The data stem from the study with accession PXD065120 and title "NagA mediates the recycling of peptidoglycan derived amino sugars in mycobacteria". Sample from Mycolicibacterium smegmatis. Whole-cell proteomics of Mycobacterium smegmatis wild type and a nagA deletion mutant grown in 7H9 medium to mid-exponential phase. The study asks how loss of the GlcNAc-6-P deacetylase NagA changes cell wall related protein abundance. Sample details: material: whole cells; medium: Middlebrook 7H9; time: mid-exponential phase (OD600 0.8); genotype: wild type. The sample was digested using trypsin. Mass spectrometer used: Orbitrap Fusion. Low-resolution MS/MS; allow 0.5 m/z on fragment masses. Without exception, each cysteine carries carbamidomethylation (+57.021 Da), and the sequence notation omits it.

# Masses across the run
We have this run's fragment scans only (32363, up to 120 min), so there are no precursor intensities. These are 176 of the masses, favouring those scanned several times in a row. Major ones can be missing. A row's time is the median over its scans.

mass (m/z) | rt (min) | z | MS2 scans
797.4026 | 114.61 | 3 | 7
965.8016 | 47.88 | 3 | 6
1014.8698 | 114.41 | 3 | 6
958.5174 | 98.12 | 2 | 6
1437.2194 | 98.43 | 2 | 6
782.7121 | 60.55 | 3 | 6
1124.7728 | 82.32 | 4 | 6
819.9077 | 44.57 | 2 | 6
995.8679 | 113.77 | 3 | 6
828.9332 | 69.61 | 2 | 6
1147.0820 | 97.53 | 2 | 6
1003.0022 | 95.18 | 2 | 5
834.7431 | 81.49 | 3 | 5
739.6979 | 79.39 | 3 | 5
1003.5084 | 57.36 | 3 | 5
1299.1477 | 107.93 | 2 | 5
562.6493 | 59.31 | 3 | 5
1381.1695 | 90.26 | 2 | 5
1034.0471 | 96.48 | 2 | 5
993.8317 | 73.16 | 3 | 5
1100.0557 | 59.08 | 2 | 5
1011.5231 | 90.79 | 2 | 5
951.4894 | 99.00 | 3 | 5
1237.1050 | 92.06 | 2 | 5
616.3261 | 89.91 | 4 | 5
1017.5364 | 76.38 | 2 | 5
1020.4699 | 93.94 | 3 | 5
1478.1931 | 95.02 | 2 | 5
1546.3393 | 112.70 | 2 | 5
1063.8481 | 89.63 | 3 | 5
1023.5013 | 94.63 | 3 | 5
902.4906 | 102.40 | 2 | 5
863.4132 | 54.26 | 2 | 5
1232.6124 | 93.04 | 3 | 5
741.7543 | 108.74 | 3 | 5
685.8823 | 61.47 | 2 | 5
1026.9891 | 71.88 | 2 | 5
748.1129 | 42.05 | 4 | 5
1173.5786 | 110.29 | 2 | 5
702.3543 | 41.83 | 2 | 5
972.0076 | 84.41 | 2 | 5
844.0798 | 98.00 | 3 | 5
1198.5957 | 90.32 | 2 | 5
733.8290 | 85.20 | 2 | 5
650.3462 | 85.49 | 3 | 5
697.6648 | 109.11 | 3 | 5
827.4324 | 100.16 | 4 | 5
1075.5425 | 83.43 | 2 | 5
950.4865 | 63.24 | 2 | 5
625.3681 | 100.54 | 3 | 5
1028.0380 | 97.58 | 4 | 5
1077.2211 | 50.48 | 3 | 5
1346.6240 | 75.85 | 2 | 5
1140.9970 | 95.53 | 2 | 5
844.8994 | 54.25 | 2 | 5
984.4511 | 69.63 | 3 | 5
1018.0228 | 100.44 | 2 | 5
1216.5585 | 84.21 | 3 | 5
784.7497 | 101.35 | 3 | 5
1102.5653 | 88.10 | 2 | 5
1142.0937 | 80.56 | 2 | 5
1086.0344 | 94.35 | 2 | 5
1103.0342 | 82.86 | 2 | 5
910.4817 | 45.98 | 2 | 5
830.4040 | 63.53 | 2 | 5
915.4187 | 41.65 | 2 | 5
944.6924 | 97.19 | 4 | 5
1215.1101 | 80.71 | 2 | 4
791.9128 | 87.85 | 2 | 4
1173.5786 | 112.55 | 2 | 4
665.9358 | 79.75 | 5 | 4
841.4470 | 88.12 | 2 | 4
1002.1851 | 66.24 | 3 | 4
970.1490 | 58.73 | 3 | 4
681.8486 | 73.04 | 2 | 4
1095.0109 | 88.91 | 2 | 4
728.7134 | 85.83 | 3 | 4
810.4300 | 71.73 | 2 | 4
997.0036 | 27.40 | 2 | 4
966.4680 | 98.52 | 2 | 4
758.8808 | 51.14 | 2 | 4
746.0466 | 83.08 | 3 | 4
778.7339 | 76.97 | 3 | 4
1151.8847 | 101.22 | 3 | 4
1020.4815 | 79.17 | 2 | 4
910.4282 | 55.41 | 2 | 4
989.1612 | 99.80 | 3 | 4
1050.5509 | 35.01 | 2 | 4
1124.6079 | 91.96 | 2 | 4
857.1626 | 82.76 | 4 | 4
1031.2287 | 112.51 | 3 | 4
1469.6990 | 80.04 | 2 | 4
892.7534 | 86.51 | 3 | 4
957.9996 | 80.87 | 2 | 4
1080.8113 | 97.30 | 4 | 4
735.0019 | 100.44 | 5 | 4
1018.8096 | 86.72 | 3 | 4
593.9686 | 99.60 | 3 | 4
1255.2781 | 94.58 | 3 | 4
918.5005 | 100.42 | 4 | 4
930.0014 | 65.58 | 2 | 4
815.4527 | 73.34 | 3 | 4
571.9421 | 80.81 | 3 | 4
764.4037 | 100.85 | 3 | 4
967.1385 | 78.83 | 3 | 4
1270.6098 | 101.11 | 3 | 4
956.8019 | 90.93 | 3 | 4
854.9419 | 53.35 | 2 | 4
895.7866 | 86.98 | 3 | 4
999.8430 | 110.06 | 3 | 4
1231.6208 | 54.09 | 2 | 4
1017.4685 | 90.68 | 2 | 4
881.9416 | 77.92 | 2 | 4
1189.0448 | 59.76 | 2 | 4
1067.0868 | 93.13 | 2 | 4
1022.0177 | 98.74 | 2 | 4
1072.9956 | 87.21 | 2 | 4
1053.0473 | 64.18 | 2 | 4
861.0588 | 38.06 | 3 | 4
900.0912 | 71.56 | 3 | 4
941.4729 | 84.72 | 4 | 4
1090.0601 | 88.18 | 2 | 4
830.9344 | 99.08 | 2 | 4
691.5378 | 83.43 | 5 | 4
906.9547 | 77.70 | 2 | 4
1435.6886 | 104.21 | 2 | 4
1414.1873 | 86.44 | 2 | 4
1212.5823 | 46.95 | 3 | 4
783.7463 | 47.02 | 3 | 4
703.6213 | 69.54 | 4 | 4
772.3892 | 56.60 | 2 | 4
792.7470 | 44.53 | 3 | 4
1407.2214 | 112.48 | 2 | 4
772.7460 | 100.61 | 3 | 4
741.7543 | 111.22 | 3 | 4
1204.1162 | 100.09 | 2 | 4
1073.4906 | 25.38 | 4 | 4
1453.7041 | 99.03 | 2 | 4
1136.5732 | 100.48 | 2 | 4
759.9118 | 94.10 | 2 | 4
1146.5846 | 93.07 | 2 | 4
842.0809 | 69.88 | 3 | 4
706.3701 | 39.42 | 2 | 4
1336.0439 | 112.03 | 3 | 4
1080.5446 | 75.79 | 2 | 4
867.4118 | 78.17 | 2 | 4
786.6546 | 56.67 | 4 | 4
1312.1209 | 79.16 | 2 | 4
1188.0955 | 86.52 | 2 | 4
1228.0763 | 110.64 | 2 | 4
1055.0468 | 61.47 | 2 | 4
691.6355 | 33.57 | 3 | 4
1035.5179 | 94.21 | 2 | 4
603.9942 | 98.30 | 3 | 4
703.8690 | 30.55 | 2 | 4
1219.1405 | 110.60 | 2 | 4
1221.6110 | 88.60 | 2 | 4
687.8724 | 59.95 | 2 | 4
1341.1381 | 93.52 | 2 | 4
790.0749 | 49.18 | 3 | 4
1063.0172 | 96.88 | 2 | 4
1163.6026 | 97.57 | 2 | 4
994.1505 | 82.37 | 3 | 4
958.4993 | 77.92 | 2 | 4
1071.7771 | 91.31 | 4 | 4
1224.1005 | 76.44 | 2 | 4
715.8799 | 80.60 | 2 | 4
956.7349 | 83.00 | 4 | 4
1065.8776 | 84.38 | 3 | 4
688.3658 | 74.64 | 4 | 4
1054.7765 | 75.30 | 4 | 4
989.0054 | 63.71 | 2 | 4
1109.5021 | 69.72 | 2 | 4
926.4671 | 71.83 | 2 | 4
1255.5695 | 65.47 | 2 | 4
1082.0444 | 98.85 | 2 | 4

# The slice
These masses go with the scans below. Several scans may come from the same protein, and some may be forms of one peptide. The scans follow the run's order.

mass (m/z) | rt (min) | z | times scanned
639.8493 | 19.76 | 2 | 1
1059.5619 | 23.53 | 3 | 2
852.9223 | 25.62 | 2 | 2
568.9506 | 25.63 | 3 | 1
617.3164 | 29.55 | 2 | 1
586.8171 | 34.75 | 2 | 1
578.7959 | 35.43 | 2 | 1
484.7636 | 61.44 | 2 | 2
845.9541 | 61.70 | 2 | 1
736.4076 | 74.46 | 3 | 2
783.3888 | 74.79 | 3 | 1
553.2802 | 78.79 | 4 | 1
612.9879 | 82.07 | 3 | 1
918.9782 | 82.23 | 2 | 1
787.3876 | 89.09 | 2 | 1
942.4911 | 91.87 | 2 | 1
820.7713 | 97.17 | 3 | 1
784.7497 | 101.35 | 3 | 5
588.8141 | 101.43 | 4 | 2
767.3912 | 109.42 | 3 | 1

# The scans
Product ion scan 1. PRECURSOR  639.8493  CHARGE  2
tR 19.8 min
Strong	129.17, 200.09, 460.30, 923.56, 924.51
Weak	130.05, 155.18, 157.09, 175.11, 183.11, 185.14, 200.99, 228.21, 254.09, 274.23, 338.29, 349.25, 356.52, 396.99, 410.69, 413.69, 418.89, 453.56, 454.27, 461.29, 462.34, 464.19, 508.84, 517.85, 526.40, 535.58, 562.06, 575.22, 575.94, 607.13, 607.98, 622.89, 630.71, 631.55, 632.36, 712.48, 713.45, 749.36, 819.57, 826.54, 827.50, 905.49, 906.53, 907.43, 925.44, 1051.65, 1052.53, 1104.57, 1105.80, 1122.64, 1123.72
Interpreted peaks:
a2	129.17
b2	157.09
y1	175.11
a3	200.09
b3	228.21
y7^2	413.69
y4	460.30
y4 isotope	461.29
y8^2	462.34
y9^2	526.40
y10^2	562.06
y5	575.22
y6	712.48
y6 isotope	713.45
y7	826.54
y7 isotope	827.50
y8	923.56
y8 isotope	924.51
y9	1051.65
y9 isotope	1052.53
y10	1122.64
y10 isotope	1123.72
Proposed peptide: GVAKPNHDSVVR
Confidence in the match: 99%
Protein: Ferredoxin-dependent glutamate synthase 1 (MSMEG_3225, A0QXA1)

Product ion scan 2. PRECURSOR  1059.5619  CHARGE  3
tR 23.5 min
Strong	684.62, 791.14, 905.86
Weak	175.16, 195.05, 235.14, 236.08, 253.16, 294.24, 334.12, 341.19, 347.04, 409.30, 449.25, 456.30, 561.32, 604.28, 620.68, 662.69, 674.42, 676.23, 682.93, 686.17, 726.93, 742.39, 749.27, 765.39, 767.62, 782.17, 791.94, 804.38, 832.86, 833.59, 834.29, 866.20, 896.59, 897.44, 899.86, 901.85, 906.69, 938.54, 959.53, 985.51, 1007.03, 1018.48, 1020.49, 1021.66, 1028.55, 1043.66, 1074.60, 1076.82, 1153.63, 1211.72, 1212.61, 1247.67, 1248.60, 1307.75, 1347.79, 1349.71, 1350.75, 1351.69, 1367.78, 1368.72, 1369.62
Interpreted peaks:
y1	175.16
b6^2	235.14
b9	684.62
b18-H2O^2	782.17
b18^2	791.14
b12	959.53
y23^2	1211.72
Proposed peptide: GALGAVGTGAFGHTGGRLLQATAFGLSHIPDAR
Confidence in the match: 35%
Runners-up: NALFDLPPYRGTWPQIWIAAHGPRMLR (prob. 20%)
The fragments do not clearly separate these candidates.
Protein: Caax amino protease family protein (MSMEG_5821, A0R4G2), if the peptide is right

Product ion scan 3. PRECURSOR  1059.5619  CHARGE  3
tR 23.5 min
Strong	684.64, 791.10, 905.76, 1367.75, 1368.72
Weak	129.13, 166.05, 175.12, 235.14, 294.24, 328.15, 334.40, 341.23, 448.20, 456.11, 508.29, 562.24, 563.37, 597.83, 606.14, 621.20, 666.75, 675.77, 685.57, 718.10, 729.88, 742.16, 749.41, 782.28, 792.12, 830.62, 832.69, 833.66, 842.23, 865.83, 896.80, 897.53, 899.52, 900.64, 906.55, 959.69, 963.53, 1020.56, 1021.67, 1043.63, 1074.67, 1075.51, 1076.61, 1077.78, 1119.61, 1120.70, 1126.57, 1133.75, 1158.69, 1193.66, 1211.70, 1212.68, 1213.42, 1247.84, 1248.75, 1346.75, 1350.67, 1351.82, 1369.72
Interpreted peaks:
y1	175.12
b9	684.64
b9 isotope	685.57
b18^2	791.10
b12	959.69
Proposed peptide: GALGAVGTGAFGHTGGRLLQATAFGLSHIPDAR
Confidence in the match: 60%
Protein: Caax amino protease family protein (MSMEG_5821, A0R4G2), if the peptide is right

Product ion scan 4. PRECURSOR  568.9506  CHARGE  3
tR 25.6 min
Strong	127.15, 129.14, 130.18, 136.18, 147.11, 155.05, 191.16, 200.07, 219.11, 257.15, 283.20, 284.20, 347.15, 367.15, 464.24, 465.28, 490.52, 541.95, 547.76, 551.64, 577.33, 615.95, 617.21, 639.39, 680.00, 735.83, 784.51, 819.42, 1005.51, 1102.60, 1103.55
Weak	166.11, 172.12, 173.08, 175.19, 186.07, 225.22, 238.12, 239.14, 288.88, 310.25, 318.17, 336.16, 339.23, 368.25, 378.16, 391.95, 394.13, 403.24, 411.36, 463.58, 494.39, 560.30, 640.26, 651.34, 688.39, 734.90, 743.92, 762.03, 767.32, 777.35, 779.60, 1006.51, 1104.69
Interpreted peaks:
y1-H2O	129.14
Imm-Y	136.18
y1	147.11
a2	191.16
b2	219.11
y2	310.25
b3	347.15
y3	367.15
y4	464.24
y4 isotope	465.28
y10-H2O^2	494.39
y11^2	551.64
y5-NH3	560.30
y5	577.33
y12^2	615.95
y13^2	651.34
y14^2	680.00
y6-NH3	688.39
y15^2	743.92
y16^2	779.60
y8	819.42
y10	1005.51
y10 isotope	1006.51
y11	1102.60
y11 isotope	1103.55
Proposed peptide: M(+15.99)AQGAKPGEGGQLPGYK
Confidence in the match: 99%
Protein: Ferredoxin-dependent glutamate synthase 1 (MSMEG_3225, A0QXA1)

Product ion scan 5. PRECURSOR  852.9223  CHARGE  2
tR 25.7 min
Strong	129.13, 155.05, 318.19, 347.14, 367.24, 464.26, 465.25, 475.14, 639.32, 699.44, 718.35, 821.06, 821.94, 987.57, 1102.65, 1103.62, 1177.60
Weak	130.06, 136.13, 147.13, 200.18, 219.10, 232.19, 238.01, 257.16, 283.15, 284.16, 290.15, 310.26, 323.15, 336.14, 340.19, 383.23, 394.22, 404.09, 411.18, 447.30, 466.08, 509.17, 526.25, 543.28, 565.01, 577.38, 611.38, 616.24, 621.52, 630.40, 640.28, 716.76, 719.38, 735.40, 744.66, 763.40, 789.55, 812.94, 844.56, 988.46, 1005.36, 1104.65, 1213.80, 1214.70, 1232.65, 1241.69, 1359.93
The same neutral mass as scan 4, at another charge and at about the same time. The peaks in common include that scan's b3, y1, y2, y3, y4, y5, y10 and y11.
Interpreted peaks:
y1-H2O	129.13
Imm-Y	136.13
y1	147.13
b2	219.10
y2	310.26
b3	347.14
y3	367.24
b4	404.09
a5 or y4-NH3	447.30
y4	464.26
y4 isotope	465.25
b5	475.14
b12^2	565.01
y5	577.38
b13^2	621.52
y10-H2O	987.57
y10-H2O isotope	988.46
y10	1005.36
y11	1102.65
y11 isotope	1103.62
b13	1241.69
Proposed peptide: M(+15.99)AQGAKPGEGGQLPGYK
Confidence in the match: 99%
Protein: Ferredoxin-dependent glutamate synthase 1 (MSMEG_3225, A0QXA1)

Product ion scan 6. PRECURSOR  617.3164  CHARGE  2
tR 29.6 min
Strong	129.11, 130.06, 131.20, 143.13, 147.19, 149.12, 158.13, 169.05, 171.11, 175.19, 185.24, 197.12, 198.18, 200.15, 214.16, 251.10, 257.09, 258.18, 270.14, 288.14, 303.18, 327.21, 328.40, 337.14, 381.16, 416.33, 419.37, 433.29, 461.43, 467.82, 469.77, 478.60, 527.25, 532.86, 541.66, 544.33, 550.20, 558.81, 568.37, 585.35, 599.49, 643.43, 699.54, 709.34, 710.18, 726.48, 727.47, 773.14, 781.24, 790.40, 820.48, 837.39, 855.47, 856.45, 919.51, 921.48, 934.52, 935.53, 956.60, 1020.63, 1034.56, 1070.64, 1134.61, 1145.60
Interpreted peaks:
y1-NH3	158.13
y1	175.19
b2-NH3	197.12
b2	214.16
y2	303.18
y3	416.33
y4	544.33
y5	643.43
y6	790.40
y7	919.51
y8	1020.63
y9	1134.61
Proposed peptide: VNTEM(+15.99)VQLQR
Confidence in the match: 99%
Protein: Ferredoxin-dependent glutamate synthase 1 (MSMEG_3225, A0QXA1)

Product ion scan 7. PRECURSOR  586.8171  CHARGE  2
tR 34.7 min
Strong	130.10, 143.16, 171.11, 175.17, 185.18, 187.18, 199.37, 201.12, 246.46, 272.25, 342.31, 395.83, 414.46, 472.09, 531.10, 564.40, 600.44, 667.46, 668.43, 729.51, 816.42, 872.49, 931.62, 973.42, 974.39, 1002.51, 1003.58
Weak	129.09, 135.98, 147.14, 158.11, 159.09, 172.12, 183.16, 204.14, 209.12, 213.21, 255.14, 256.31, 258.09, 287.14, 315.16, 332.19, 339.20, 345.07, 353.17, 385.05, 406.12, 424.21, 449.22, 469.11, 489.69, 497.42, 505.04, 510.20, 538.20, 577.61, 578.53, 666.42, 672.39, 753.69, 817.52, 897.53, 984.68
Interpreted peaks:
a2	143.16
y1-NH3	158.11
b2	171.11
y1	175.17
b4-H2O	339.20
y3-NH3	342.31
y5	600.44
y6	729.51
y7	816.42
y7 isotope	817.52
y8	931.62
y9	1002.51
y9 isotope	1003.58
Proposed peptide: AVADSEQIIAR
Confidence in the match: 99%
Protein: Transcriptional regulator, TetR family protein (MSMEG_0916, A0QQY1)

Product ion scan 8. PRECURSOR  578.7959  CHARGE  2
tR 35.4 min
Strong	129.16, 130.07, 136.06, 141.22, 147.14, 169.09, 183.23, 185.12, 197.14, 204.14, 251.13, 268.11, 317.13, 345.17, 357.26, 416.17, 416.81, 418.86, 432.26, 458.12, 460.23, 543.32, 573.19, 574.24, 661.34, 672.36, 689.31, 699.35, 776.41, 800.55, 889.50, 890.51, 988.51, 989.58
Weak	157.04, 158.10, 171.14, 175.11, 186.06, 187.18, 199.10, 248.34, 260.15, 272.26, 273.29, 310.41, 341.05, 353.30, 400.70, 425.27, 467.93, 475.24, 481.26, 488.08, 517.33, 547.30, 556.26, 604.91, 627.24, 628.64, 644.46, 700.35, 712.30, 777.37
Interpreted peaks:
y1-H2O	129.16
y1-NH3	130.07
a2	141.22
y1	147.14
b2	169.09
y2	204.14
b3	268.11
y3	317.13
a4	353.30
y4	432.26
y10^2	543.32
y5	547.30
y6	661.34
y7	776.41
y7 isotope	777.37
y8	889.50
y8 isotope	890.51
y9	988.51
y9 isotope	989.58
Proposed peptide: APVIDNDDLGK
Confidence in the match: 99%
Protein: Ferredoxin-dependent glutamate synthase 1 (MSMEG_3225, A0QXA1)

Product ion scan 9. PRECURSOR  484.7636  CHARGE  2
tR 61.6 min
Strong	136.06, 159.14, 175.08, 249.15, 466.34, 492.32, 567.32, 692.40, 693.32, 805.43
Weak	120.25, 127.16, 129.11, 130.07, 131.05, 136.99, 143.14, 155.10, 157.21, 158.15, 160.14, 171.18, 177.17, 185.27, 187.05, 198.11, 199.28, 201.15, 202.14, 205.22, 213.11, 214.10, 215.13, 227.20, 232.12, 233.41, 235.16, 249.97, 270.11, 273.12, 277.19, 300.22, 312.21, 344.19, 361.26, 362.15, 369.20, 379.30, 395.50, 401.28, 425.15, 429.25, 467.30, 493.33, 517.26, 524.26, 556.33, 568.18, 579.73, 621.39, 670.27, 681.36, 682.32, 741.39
Interpreted peaks:
Imm-F	120.25
y1-H2O	157.21
y1-NH3	158.15
y1	175.08
a2	249.15
b2	277.19
y3-H2O	361.26
y3-NH3	362.15
y3	379.30
y4	492.32
y4 isotope	493.33
y5	621.39
y6	692.40
y6 isotope	693.32
y7	805.43
Proposed peptide: YLAELGFR
Confidence in the match: 99%
Protein: Ferredoxin-dependent glutamate synthase 1 (MSMEG_3225, A0QXA1)

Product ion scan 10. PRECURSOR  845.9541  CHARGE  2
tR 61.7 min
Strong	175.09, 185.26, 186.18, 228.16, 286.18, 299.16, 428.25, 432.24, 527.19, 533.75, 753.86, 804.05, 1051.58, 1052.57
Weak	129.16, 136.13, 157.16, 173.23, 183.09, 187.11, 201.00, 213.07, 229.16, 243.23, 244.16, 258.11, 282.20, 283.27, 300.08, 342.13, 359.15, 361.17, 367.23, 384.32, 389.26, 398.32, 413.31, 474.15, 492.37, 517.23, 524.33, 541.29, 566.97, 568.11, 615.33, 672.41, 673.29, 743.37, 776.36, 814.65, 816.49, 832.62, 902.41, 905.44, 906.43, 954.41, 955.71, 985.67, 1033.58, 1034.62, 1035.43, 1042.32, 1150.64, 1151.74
Interpreted peaks:
y1-H2O	129.16
b2	228.16
y2-H2O	258.11
b3-NH3	282.20
b3	299.16
a4	384.32
y3	389.26
b5-NH3	524.33
b5	541.29
y5	615.33
y6	672.41
y7	743.37
b8-H2O	816.49
y9	954.41
y10	1051.58
y10 isotope	1052.57
y11	1150.64
Proposed peptide: INAIEVPPNAGPELEK
Confidence in the match: 99%
Protein: Antibiotic biosynthesis monooxygenase (MSMEI_5928, I7GFE7)

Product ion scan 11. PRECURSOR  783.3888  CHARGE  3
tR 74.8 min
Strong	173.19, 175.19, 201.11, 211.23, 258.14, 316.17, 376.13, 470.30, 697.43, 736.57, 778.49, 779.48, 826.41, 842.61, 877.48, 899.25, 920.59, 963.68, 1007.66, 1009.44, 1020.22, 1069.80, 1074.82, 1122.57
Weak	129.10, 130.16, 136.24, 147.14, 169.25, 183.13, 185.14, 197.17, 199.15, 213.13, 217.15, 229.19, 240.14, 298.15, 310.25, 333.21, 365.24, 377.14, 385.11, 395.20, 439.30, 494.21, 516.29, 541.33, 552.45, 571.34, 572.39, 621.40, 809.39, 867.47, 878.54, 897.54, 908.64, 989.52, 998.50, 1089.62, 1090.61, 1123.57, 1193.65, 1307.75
Interpreted peaks:
y1-H2O	129.10
y1	147.14
a2	173.19
b2-H2O	183.13
b2	201.11
b3-H2O	298.15
b3	316.17
y2	333.21
y3	470.30
b5	516.29
y4	541.33
y6	697.43
b8	809.39
y7	826.41
y16^2	867.47
y8	897.54
y9	998.50
b10	1009.44
y20^2	1074.82
b11	1122.57
b11 isotope	1123.57
Proposed peptide: SIDEAVGHAELLDTAEGVAHWK
Confidence in the match: 99%
Protein: Ferredoxin-dependent glutamate synthase 1 (MSMEG_3225, A0QXA1)

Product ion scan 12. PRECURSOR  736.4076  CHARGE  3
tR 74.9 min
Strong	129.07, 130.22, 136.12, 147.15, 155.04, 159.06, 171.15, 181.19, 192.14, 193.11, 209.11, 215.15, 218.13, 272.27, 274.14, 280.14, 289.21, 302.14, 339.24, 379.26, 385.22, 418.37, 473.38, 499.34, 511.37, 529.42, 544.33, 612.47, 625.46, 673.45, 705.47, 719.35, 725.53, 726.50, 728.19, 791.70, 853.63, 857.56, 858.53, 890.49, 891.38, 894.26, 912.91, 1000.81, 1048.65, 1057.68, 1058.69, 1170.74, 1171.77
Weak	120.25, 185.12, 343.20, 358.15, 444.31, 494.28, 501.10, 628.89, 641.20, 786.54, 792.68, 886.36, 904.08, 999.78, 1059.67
Interpreted peaks:
Imm-F	120.25
y1	147.15
a2	181.19
b2	209.11
b3	280.14
y3	343.20
b4	379.26
b5	494.28
y4	499.34
y8^2	501.10
y9^2	529.42
y5	612.47
b7-NH3	719.35
y6	725.53
y6 isotope	726.50
y7	853.63
y15^2	857.56
b9	890.49
y8	1000.81
y9	1057.68
y9 isotope	1058.69
y10	1170.74
Proposed peptide: AHAVDNQPGFLGFQLLRPVK
Confidence in the match: 99%
Protein: Antibiotic biosynthesis monooxygenase (MSMEI_5928, I7GFE7)

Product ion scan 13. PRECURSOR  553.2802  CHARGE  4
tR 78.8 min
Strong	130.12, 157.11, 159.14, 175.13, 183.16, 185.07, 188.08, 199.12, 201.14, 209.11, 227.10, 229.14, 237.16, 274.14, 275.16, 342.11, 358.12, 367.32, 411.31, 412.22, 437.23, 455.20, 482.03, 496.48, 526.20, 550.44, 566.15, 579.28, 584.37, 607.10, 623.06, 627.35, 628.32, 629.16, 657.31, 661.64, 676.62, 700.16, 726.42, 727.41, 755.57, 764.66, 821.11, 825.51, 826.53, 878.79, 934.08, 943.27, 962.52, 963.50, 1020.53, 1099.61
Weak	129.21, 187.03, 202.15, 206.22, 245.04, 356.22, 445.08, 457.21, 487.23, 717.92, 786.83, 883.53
Interpreted peaks:
y1-H2O	157.11
Imm-W	159.14
y1	175.13
a2	201.14
y3^2	206.22
b2	229.14
y2	274.14
y9^3	367.32
y3	411.31
y3 isotope	412.22
b4-H2O	437.23
b4	455.20
y8^2	482.03
y4	526.20
y9^2	550.44
y10^2	607.10
y5	627.35
y5 isotope	628.32
y15^3	629.16
y16^3	661.64
y11^2	700.16
y6	726.42
y6 isotope	727.41
y12-H2O^2	755.57
y12^2	764.66
y13^2	821.11
y7	825.51
y7 isotope	826.53
y14^2	878.79
y15-H2O^2	934.08
y15^2	943.27
y8	962.52
y8 isotope	963.50
y9	1099.61
Proposed peptide: LDPEDLEWLHHVVTDHVR
Confidence in the match: 99%
Protein: Ferredoxin-dependent glutamate synthase 1 (MSMEG_3225, A0QXA1)

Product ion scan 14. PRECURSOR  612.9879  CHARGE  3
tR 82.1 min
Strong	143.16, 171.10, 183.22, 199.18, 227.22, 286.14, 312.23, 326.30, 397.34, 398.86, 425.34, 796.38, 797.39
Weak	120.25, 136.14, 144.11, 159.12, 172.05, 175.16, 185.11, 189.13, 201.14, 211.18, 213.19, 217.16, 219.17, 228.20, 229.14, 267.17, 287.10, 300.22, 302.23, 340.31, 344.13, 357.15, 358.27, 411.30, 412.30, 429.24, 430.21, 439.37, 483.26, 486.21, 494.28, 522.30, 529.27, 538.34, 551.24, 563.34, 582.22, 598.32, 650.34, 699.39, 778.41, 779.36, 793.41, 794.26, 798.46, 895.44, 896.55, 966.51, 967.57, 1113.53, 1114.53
Interpreted peaks:
Imm-F	120.25
a2	143.16
b2	171.10
y2-NH3	201.14
b3	286.14
y8^2	398.86
y4	412.30
y9-H2O^2	439.37
y5	483.26
y6	598.32
y7	699.39
y8-H2O	778.41
y8-NH3	779.36
y8	796.38
y9	895.44
y10	966.51
y11	1113.53
Proposed peptide: GLDLDPIFAVPTDAHGAK
Confidence in the match: 99%
Protein: Ferredoxin-dependent glutamate synthase 1 (MSMEG_3225, A0QXA1)

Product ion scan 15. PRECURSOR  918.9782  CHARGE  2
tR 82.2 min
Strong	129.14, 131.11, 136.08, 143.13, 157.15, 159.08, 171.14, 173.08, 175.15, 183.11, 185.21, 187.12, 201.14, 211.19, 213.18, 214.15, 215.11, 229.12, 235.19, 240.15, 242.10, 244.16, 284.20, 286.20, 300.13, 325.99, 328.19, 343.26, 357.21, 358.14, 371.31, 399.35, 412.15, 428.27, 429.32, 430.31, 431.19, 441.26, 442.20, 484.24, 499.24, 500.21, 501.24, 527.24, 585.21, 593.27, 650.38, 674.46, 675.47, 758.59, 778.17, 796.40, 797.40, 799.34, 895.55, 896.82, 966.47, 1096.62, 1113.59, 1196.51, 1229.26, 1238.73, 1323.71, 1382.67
Same neutral mass as scan 14, at another charge and at about the same time. The peaks in common include that scan's b2, b3, y4, y8, y9, y10 and y11.
Interpreted peaks:
y1-H2O	129.14
a2	143.13
b2	171.14
b3	286.20
b4	399.35
y4	412.15
y10^2	484.24
b6-H2O	593.27
y8	796.40
y8 isotope	797.40
y9	895.55
y10	966.47
y11-NH3	1096.62
y11	1113.59
y13	1323.71
Proposed peptide: GLDLDPIFAVPTDAHGAK
Confidence in the match: 99%
Protein: Ferredoxin-dependent glutamate synthase 1 (MSMEG_3225, A0QXA1)

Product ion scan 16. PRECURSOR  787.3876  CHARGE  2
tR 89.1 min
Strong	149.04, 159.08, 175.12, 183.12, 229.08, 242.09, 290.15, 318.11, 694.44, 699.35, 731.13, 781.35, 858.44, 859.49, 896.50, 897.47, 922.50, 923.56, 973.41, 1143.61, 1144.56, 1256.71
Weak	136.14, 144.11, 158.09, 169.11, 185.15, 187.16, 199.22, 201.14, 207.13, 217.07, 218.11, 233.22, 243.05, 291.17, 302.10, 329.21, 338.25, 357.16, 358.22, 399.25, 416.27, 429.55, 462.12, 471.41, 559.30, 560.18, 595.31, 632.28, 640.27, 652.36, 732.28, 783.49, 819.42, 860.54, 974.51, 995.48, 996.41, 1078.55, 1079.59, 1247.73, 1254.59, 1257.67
Interpreted peaks:
y1-NH3	158.09
y1	175.12
a2	290.15
b2	318.11
y4-NH3	399.25
y4	416.27
y6	632.28
y13^2	694.44
y8	858.44
y8 isotope	859.49
y9	973.41
y9 isotope	974.51
y11	1143.61
y11 isotope	1144.56
y12	1256.71
y12 isotope	1257.67
Proposed peptide: WMIGIDPESEGLAR
Confidence in the match: 99%
Protein: Acetaldehyde dehydrogenase 2 (mhpF, A0R4S7)

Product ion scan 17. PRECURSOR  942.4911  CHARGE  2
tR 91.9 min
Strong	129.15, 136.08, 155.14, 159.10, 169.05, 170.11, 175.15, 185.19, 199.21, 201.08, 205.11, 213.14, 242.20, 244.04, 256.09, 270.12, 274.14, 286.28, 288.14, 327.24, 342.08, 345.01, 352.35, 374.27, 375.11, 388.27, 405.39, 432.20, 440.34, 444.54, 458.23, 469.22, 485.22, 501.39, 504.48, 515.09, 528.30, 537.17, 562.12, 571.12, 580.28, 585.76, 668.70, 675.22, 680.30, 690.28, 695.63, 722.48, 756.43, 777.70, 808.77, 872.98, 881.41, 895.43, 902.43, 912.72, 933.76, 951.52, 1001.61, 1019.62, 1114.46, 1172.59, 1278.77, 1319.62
Interpreted peaks:
y1-H2O	129.15
Imm-Y	136.08
b2	205.11
y2-H2O	242.20
y3	388.27
y4	501.39
y8	902.43
precursor-H2O^2	933.76
y9	1001.61
Proposed peptide: FGVTSDYLVNATDIQIK
Confidence in the match: 90%
Protein: Ferredoxin-dependent glutamate synthase 1 (MSMEG_3225, A0QXA1)

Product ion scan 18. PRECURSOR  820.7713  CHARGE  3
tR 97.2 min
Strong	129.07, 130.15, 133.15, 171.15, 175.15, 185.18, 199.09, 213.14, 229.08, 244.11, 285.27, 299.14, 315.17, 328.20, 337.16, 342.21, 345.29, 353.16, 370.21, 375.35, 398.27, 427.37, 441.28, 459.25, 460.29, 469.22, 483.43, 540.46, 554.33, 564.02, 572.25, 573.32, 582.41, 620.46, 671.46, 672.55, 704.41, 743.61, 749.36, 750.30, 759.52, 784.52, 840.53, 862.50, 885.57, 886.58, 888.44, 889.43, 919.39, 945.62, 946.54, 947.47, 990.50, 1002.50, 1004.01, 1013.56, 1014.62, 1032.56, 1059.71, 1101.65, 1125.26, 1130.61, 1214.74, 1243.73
Interpreted peaks:
y1	175.15
b4	337.16
y3	345.29
b7^2	375.35
y4-H2O	441.28
y4	459.25
b9^2	460.29
y5-H2O	554.33
y5	572.25
y6	671.46
b7	749.36
b7 isotope	750.30
y7	784.52
b8	862.50
y8	885.57
y8 isotope	886.58
b9	919.39
y9	1013.56
y9 isotope	1014.62
b10	1032.56
Proposed peptide: HAGAPWEIGLADTQQTLVLNGLR
Confidence in the match: 99%
Protein: Ferredoxin-dependent glutamate synthase 1 (MSMEG_3225, A0QXA1)

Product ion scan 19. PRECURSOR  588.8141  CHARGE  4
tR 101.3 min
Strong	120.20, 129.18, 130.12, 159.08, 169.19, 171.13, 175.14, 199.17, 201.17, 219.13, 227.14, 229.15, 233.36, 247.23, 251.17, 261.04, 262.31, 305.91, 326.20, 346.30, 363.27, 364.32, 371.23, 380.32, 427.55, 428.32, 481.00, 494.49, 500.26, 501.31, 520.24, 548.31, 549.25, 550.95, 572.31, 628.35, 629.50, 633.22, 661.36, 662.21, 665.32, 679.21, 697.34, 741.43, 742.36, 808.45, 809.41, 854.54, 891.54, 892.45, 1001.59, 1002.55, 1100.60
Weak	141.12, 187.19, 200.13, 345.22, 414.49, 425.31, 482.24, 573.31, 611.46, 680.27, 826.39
Interpreted peaks:
Imm-F	120.20
a2	159.08
b2-H2O	169.19
y1	175.14
b2	187.19
y3-H2O	345.22
y3-NH3	346.30
y3	363.27
y6^2	371.23
y4	500.26
b5-H2O	548.31
b5-H2O isotope	549.25
y9^2	550.95
y5	628.35
y5 isotope	629.50
b6-H2O	661.36
b6-H2O isotope	662.21
y11^2	665.32
y6	741.43
y6 isotope	742.36
b7-H2O	808.45
b7	826.39
y7	854.54
y8	1001.59
y8 isotope	1002.55
y9	1100.60
Proposed peptide: EGELHLFTPEVVFLLQHSTR
Confidence in the match: 99%
Protein: Ferredoxin-dependent glutamate synthase 1 (MSMEG_3225, A0QXA1)

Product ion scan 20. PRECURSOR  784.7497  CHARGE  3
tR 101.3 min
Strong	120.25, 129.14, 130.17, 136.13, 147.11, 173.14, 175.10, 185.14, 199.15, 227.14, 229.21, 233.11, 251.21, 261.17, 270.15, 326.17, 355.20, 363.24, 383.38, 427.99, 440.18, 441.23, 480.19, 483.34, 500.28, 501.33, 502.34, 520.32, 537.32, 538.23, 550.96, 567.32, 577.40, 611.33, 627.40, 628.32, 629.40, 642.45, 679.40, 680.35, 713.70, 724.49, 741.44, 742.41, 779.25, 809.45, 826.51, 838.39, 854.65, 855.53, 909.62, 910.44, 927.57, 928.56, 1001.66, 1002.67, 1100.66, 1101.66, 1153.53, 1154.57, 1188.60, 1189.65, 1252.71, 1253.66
The same neutral mass as scan 19, in a different charge state and at about the same time. The peaks in common include scan 19's y3, y4, y5, y6, y7, y8, y9 and y9^2.
Interpreted peaks:
Imm-F	120.25
y1	175.10
y3	363.24
y4	500.28
y8^2	501.33
y9^2	550.96
b10^2	577.40
y5-NH3	611.33
y5	628.32
b6	679.40
y12^2	713.70
y6-NH3	724.49
y6	741.44
y6 isotope	742.41
b7-NH3	809.45
b7	826.51
y7	854.65
y7 isotope	855.53
y8	1001.66
y9	1100.66
y9 isotope	1101.66
b10	1153.53
b11	1252.71
Proposed peptide: EGELHLFTPEVVFLLQHSTR
Confidence in the match: 99%
Protein: Ferredoxin-dependent glutamate synthase 1 (MSMEG_3225, A0QXA1)

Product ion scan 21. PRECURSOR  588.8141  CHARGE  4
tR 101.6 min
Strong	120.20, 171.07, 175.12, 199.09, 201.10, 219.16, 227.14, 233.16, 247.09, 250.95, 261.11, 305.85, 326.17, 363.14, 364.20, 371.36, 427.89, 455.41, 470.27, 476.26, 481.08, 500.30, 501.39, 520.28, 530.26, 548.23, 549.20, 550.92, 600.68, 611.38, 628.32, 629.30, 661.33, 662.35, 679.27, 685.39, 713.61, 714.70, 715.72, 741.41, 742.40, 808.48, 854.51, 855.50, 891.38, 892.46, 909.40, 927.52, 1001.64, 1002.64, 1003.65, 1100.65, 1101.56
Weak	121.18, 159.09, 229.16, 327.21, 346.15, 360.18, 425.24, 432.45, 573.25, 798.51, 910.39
The same precursor as scan 19 and at about the same time. Recurring here: scan 19's y4, y5, y6, y6^2, y7, y8, y9 and y9^2.
Interpreted peaks:
Imm-F	120.20
a2	159.09
y1	175.12
y3-NH3	346.15
y3	363.14
y6^2	371.36
y7^2	427.89
y12^3	476.26
y4	500.30
y8^2	501.39
b5-H2O	548.23
b5-H2O isotope	549.20
y9^2	550.92
y10^2	600.68
y5-NH3	611.38
y5	628.32
y5 isotope	629.30
b6-H2O	661.33
b6	679.27
y12^2	713.61
y6	741.41
y6 isotope	742.40
y7	854.51
y7 isotope	855.50
b8	927.52
y8	1001.64
y8 isotope	1002.64
y9	1100.65
Proposed peptide: EGELHLFTPEVVFLLQHSTR
Confidence in the match: 99%
Protein: Ferredoxin-dependent glutamate synthase 1 (MSMEG_3225, A0QXA1)

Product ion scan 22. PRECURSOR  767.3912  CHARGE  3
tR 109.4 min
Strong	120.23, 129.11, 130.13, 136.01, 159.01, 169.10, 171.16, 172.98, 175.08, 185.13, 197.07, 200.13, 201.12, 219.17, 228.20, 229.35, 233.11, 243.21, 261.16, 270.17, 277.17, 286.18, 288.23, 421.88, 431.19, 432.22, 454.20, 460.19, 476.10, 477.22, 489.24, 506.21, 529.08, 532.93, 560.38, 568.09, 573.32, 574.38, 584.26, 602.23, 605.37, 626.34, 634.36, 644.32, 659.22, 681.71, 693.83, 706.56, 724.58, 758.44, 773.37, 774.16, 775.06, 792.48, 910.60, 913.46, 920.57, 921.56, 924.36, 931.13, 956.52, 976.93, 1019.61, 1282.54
Interpreted peaks:
Imm-F	120.23
Imm-Y	136.01
y1	175.08
y4	460.19
b10^2	506.21
b11-H2O^2	532.93
y5	573.32
y6-H2O	626.34
y6	644.32
y7	773.37
y8	920.57
y8 isotope	921.56
y18^2	956.52
y9	1019.61
Proposed peptide: MGISTVASYTAAQVFEAIGLDR
Confidence in the match: 90%
Protein: Ferredoxin-dependent glutamate synthase 1 (MSMEG_3225, A0QXA1)

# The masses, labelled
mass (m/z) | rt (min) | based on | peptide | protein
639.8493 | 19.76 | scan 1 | GVAKPNHDSVVR | Ferredoxin-dependent glutamate synthase 1 (A0QXA1)
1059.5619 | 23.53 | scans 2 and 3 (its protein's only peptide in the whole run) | GALGAVGTGAFGHTGGRLLQATAFGLSHIPDAR (uncertain) | Caax amino protease family protein (A0R4G2), if the peptide is right (rests on one peptide)
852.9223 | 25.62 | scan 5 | M(+15.99)AQGAKPGEGGQLPGYK | Ferredoxin-dependent glutamate synthase 1 (A0QXA1)
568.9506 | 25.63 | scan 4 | M(+15.99)AQGAKPGEGGQLPGYK | Ferredoxin-dependent glutamate synthase 1 (A0QXA1)
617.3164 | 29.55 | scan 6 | VNTEM(+15.99)VQLQR | Ferredoxin-dependent glutamate synthase 1 (A0QXA1)
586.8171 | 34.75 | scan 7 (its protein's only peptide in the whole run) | AVADSEQIIAR | Transcriptional regulator, TetR family protein (A0QQY1) (rests on one peptide)
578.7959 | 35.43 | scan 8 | APVIDNDDLGK | Ferredoxin-dependent glutamate synthase 1 (A0QXA1)
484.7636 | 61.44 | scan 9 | YLAELGFR | Ferredoxin-dependent glutamate synthase 1 (A0QXA1)
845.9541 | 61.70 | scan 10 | INAIEVPPNAGPELEK | Antibiotic biosynthesis monooxygenase (I7GFE7)
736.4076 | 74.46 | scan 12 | AHAVDNQPGFLGFQLLRPVK | Antibiotic biosynthesis monooxygenase (I7GFE7)
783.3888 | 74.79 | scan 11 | SIDEAVGHAELLDTAEGVAHWK | Ferredoxin-dependent glutamate synthase 1 (A0QXA1)
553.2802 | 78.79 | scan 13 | LDPEDLEWLHHVVTDHVR | Ferredoxin-dependent glutamate synthase 1 (A0QXA1)
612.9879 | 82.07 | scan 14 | GLDLDPIFAVPTDAHGAK | Ferredoxin-dependent glutamate synthase 1 (A0QXA1)
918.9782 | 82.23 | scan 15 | GLDLDPIFAVPTDAHGAK | Ferredoxin-dependent glutamate synthase 1 (A0QXA1)
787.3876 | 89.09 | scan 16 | WMIGIDPESEGLAR | mhpF
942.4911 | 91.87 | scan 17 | FGVTSDYLVNATDIQIK | Ferredoxin-dependent glutamate synthase 1 (A0QXA1)
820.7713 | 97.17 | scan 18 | HAGAPWEIGLADTQQTLVLNGLR | Ferredoxin-dependent glutamate synthase 1 (A0QXA1)
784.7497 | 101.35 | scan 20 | EGELHLFTPEVVFLLQHSTR | Ferredoxin-dependent glutamate synthase 1 (A0QXA1)
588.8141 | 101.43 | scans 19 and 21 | EGELHLFTPEVVFLLQHSTR | Ferredoxin-dependent glutamate synthase 1 (A0QXA1)
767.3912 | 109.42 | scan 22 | MGISTVASYTAAQVFEAIGLDR | Ferredoxin-dependent glutamate synthase 1 (A0QXA1)

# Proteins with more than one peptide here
- Scans 1, 4, 5, 6, 8, 9, 11, 13, 14, 15, 17, 18, 19, 20, 21 and 22: 12 peptides of Ferredoxin-dependent glutamate synthase 1 (MSMEG_3225, A0QXA1). These scans cover residues 456-467, 565-575, 735-756, 813-832, 943-976, 1068-1090, 1177-1206, 1209-1226 and 1435-1462 of its 1518 residues.
- Scans 10 and 12: 2 peptides of Antibiotic biosynthesis monooxygenase (MSMEI_5928, I7GFE7). These scans cover residues 6-21 and 27-46 of its 105 residues.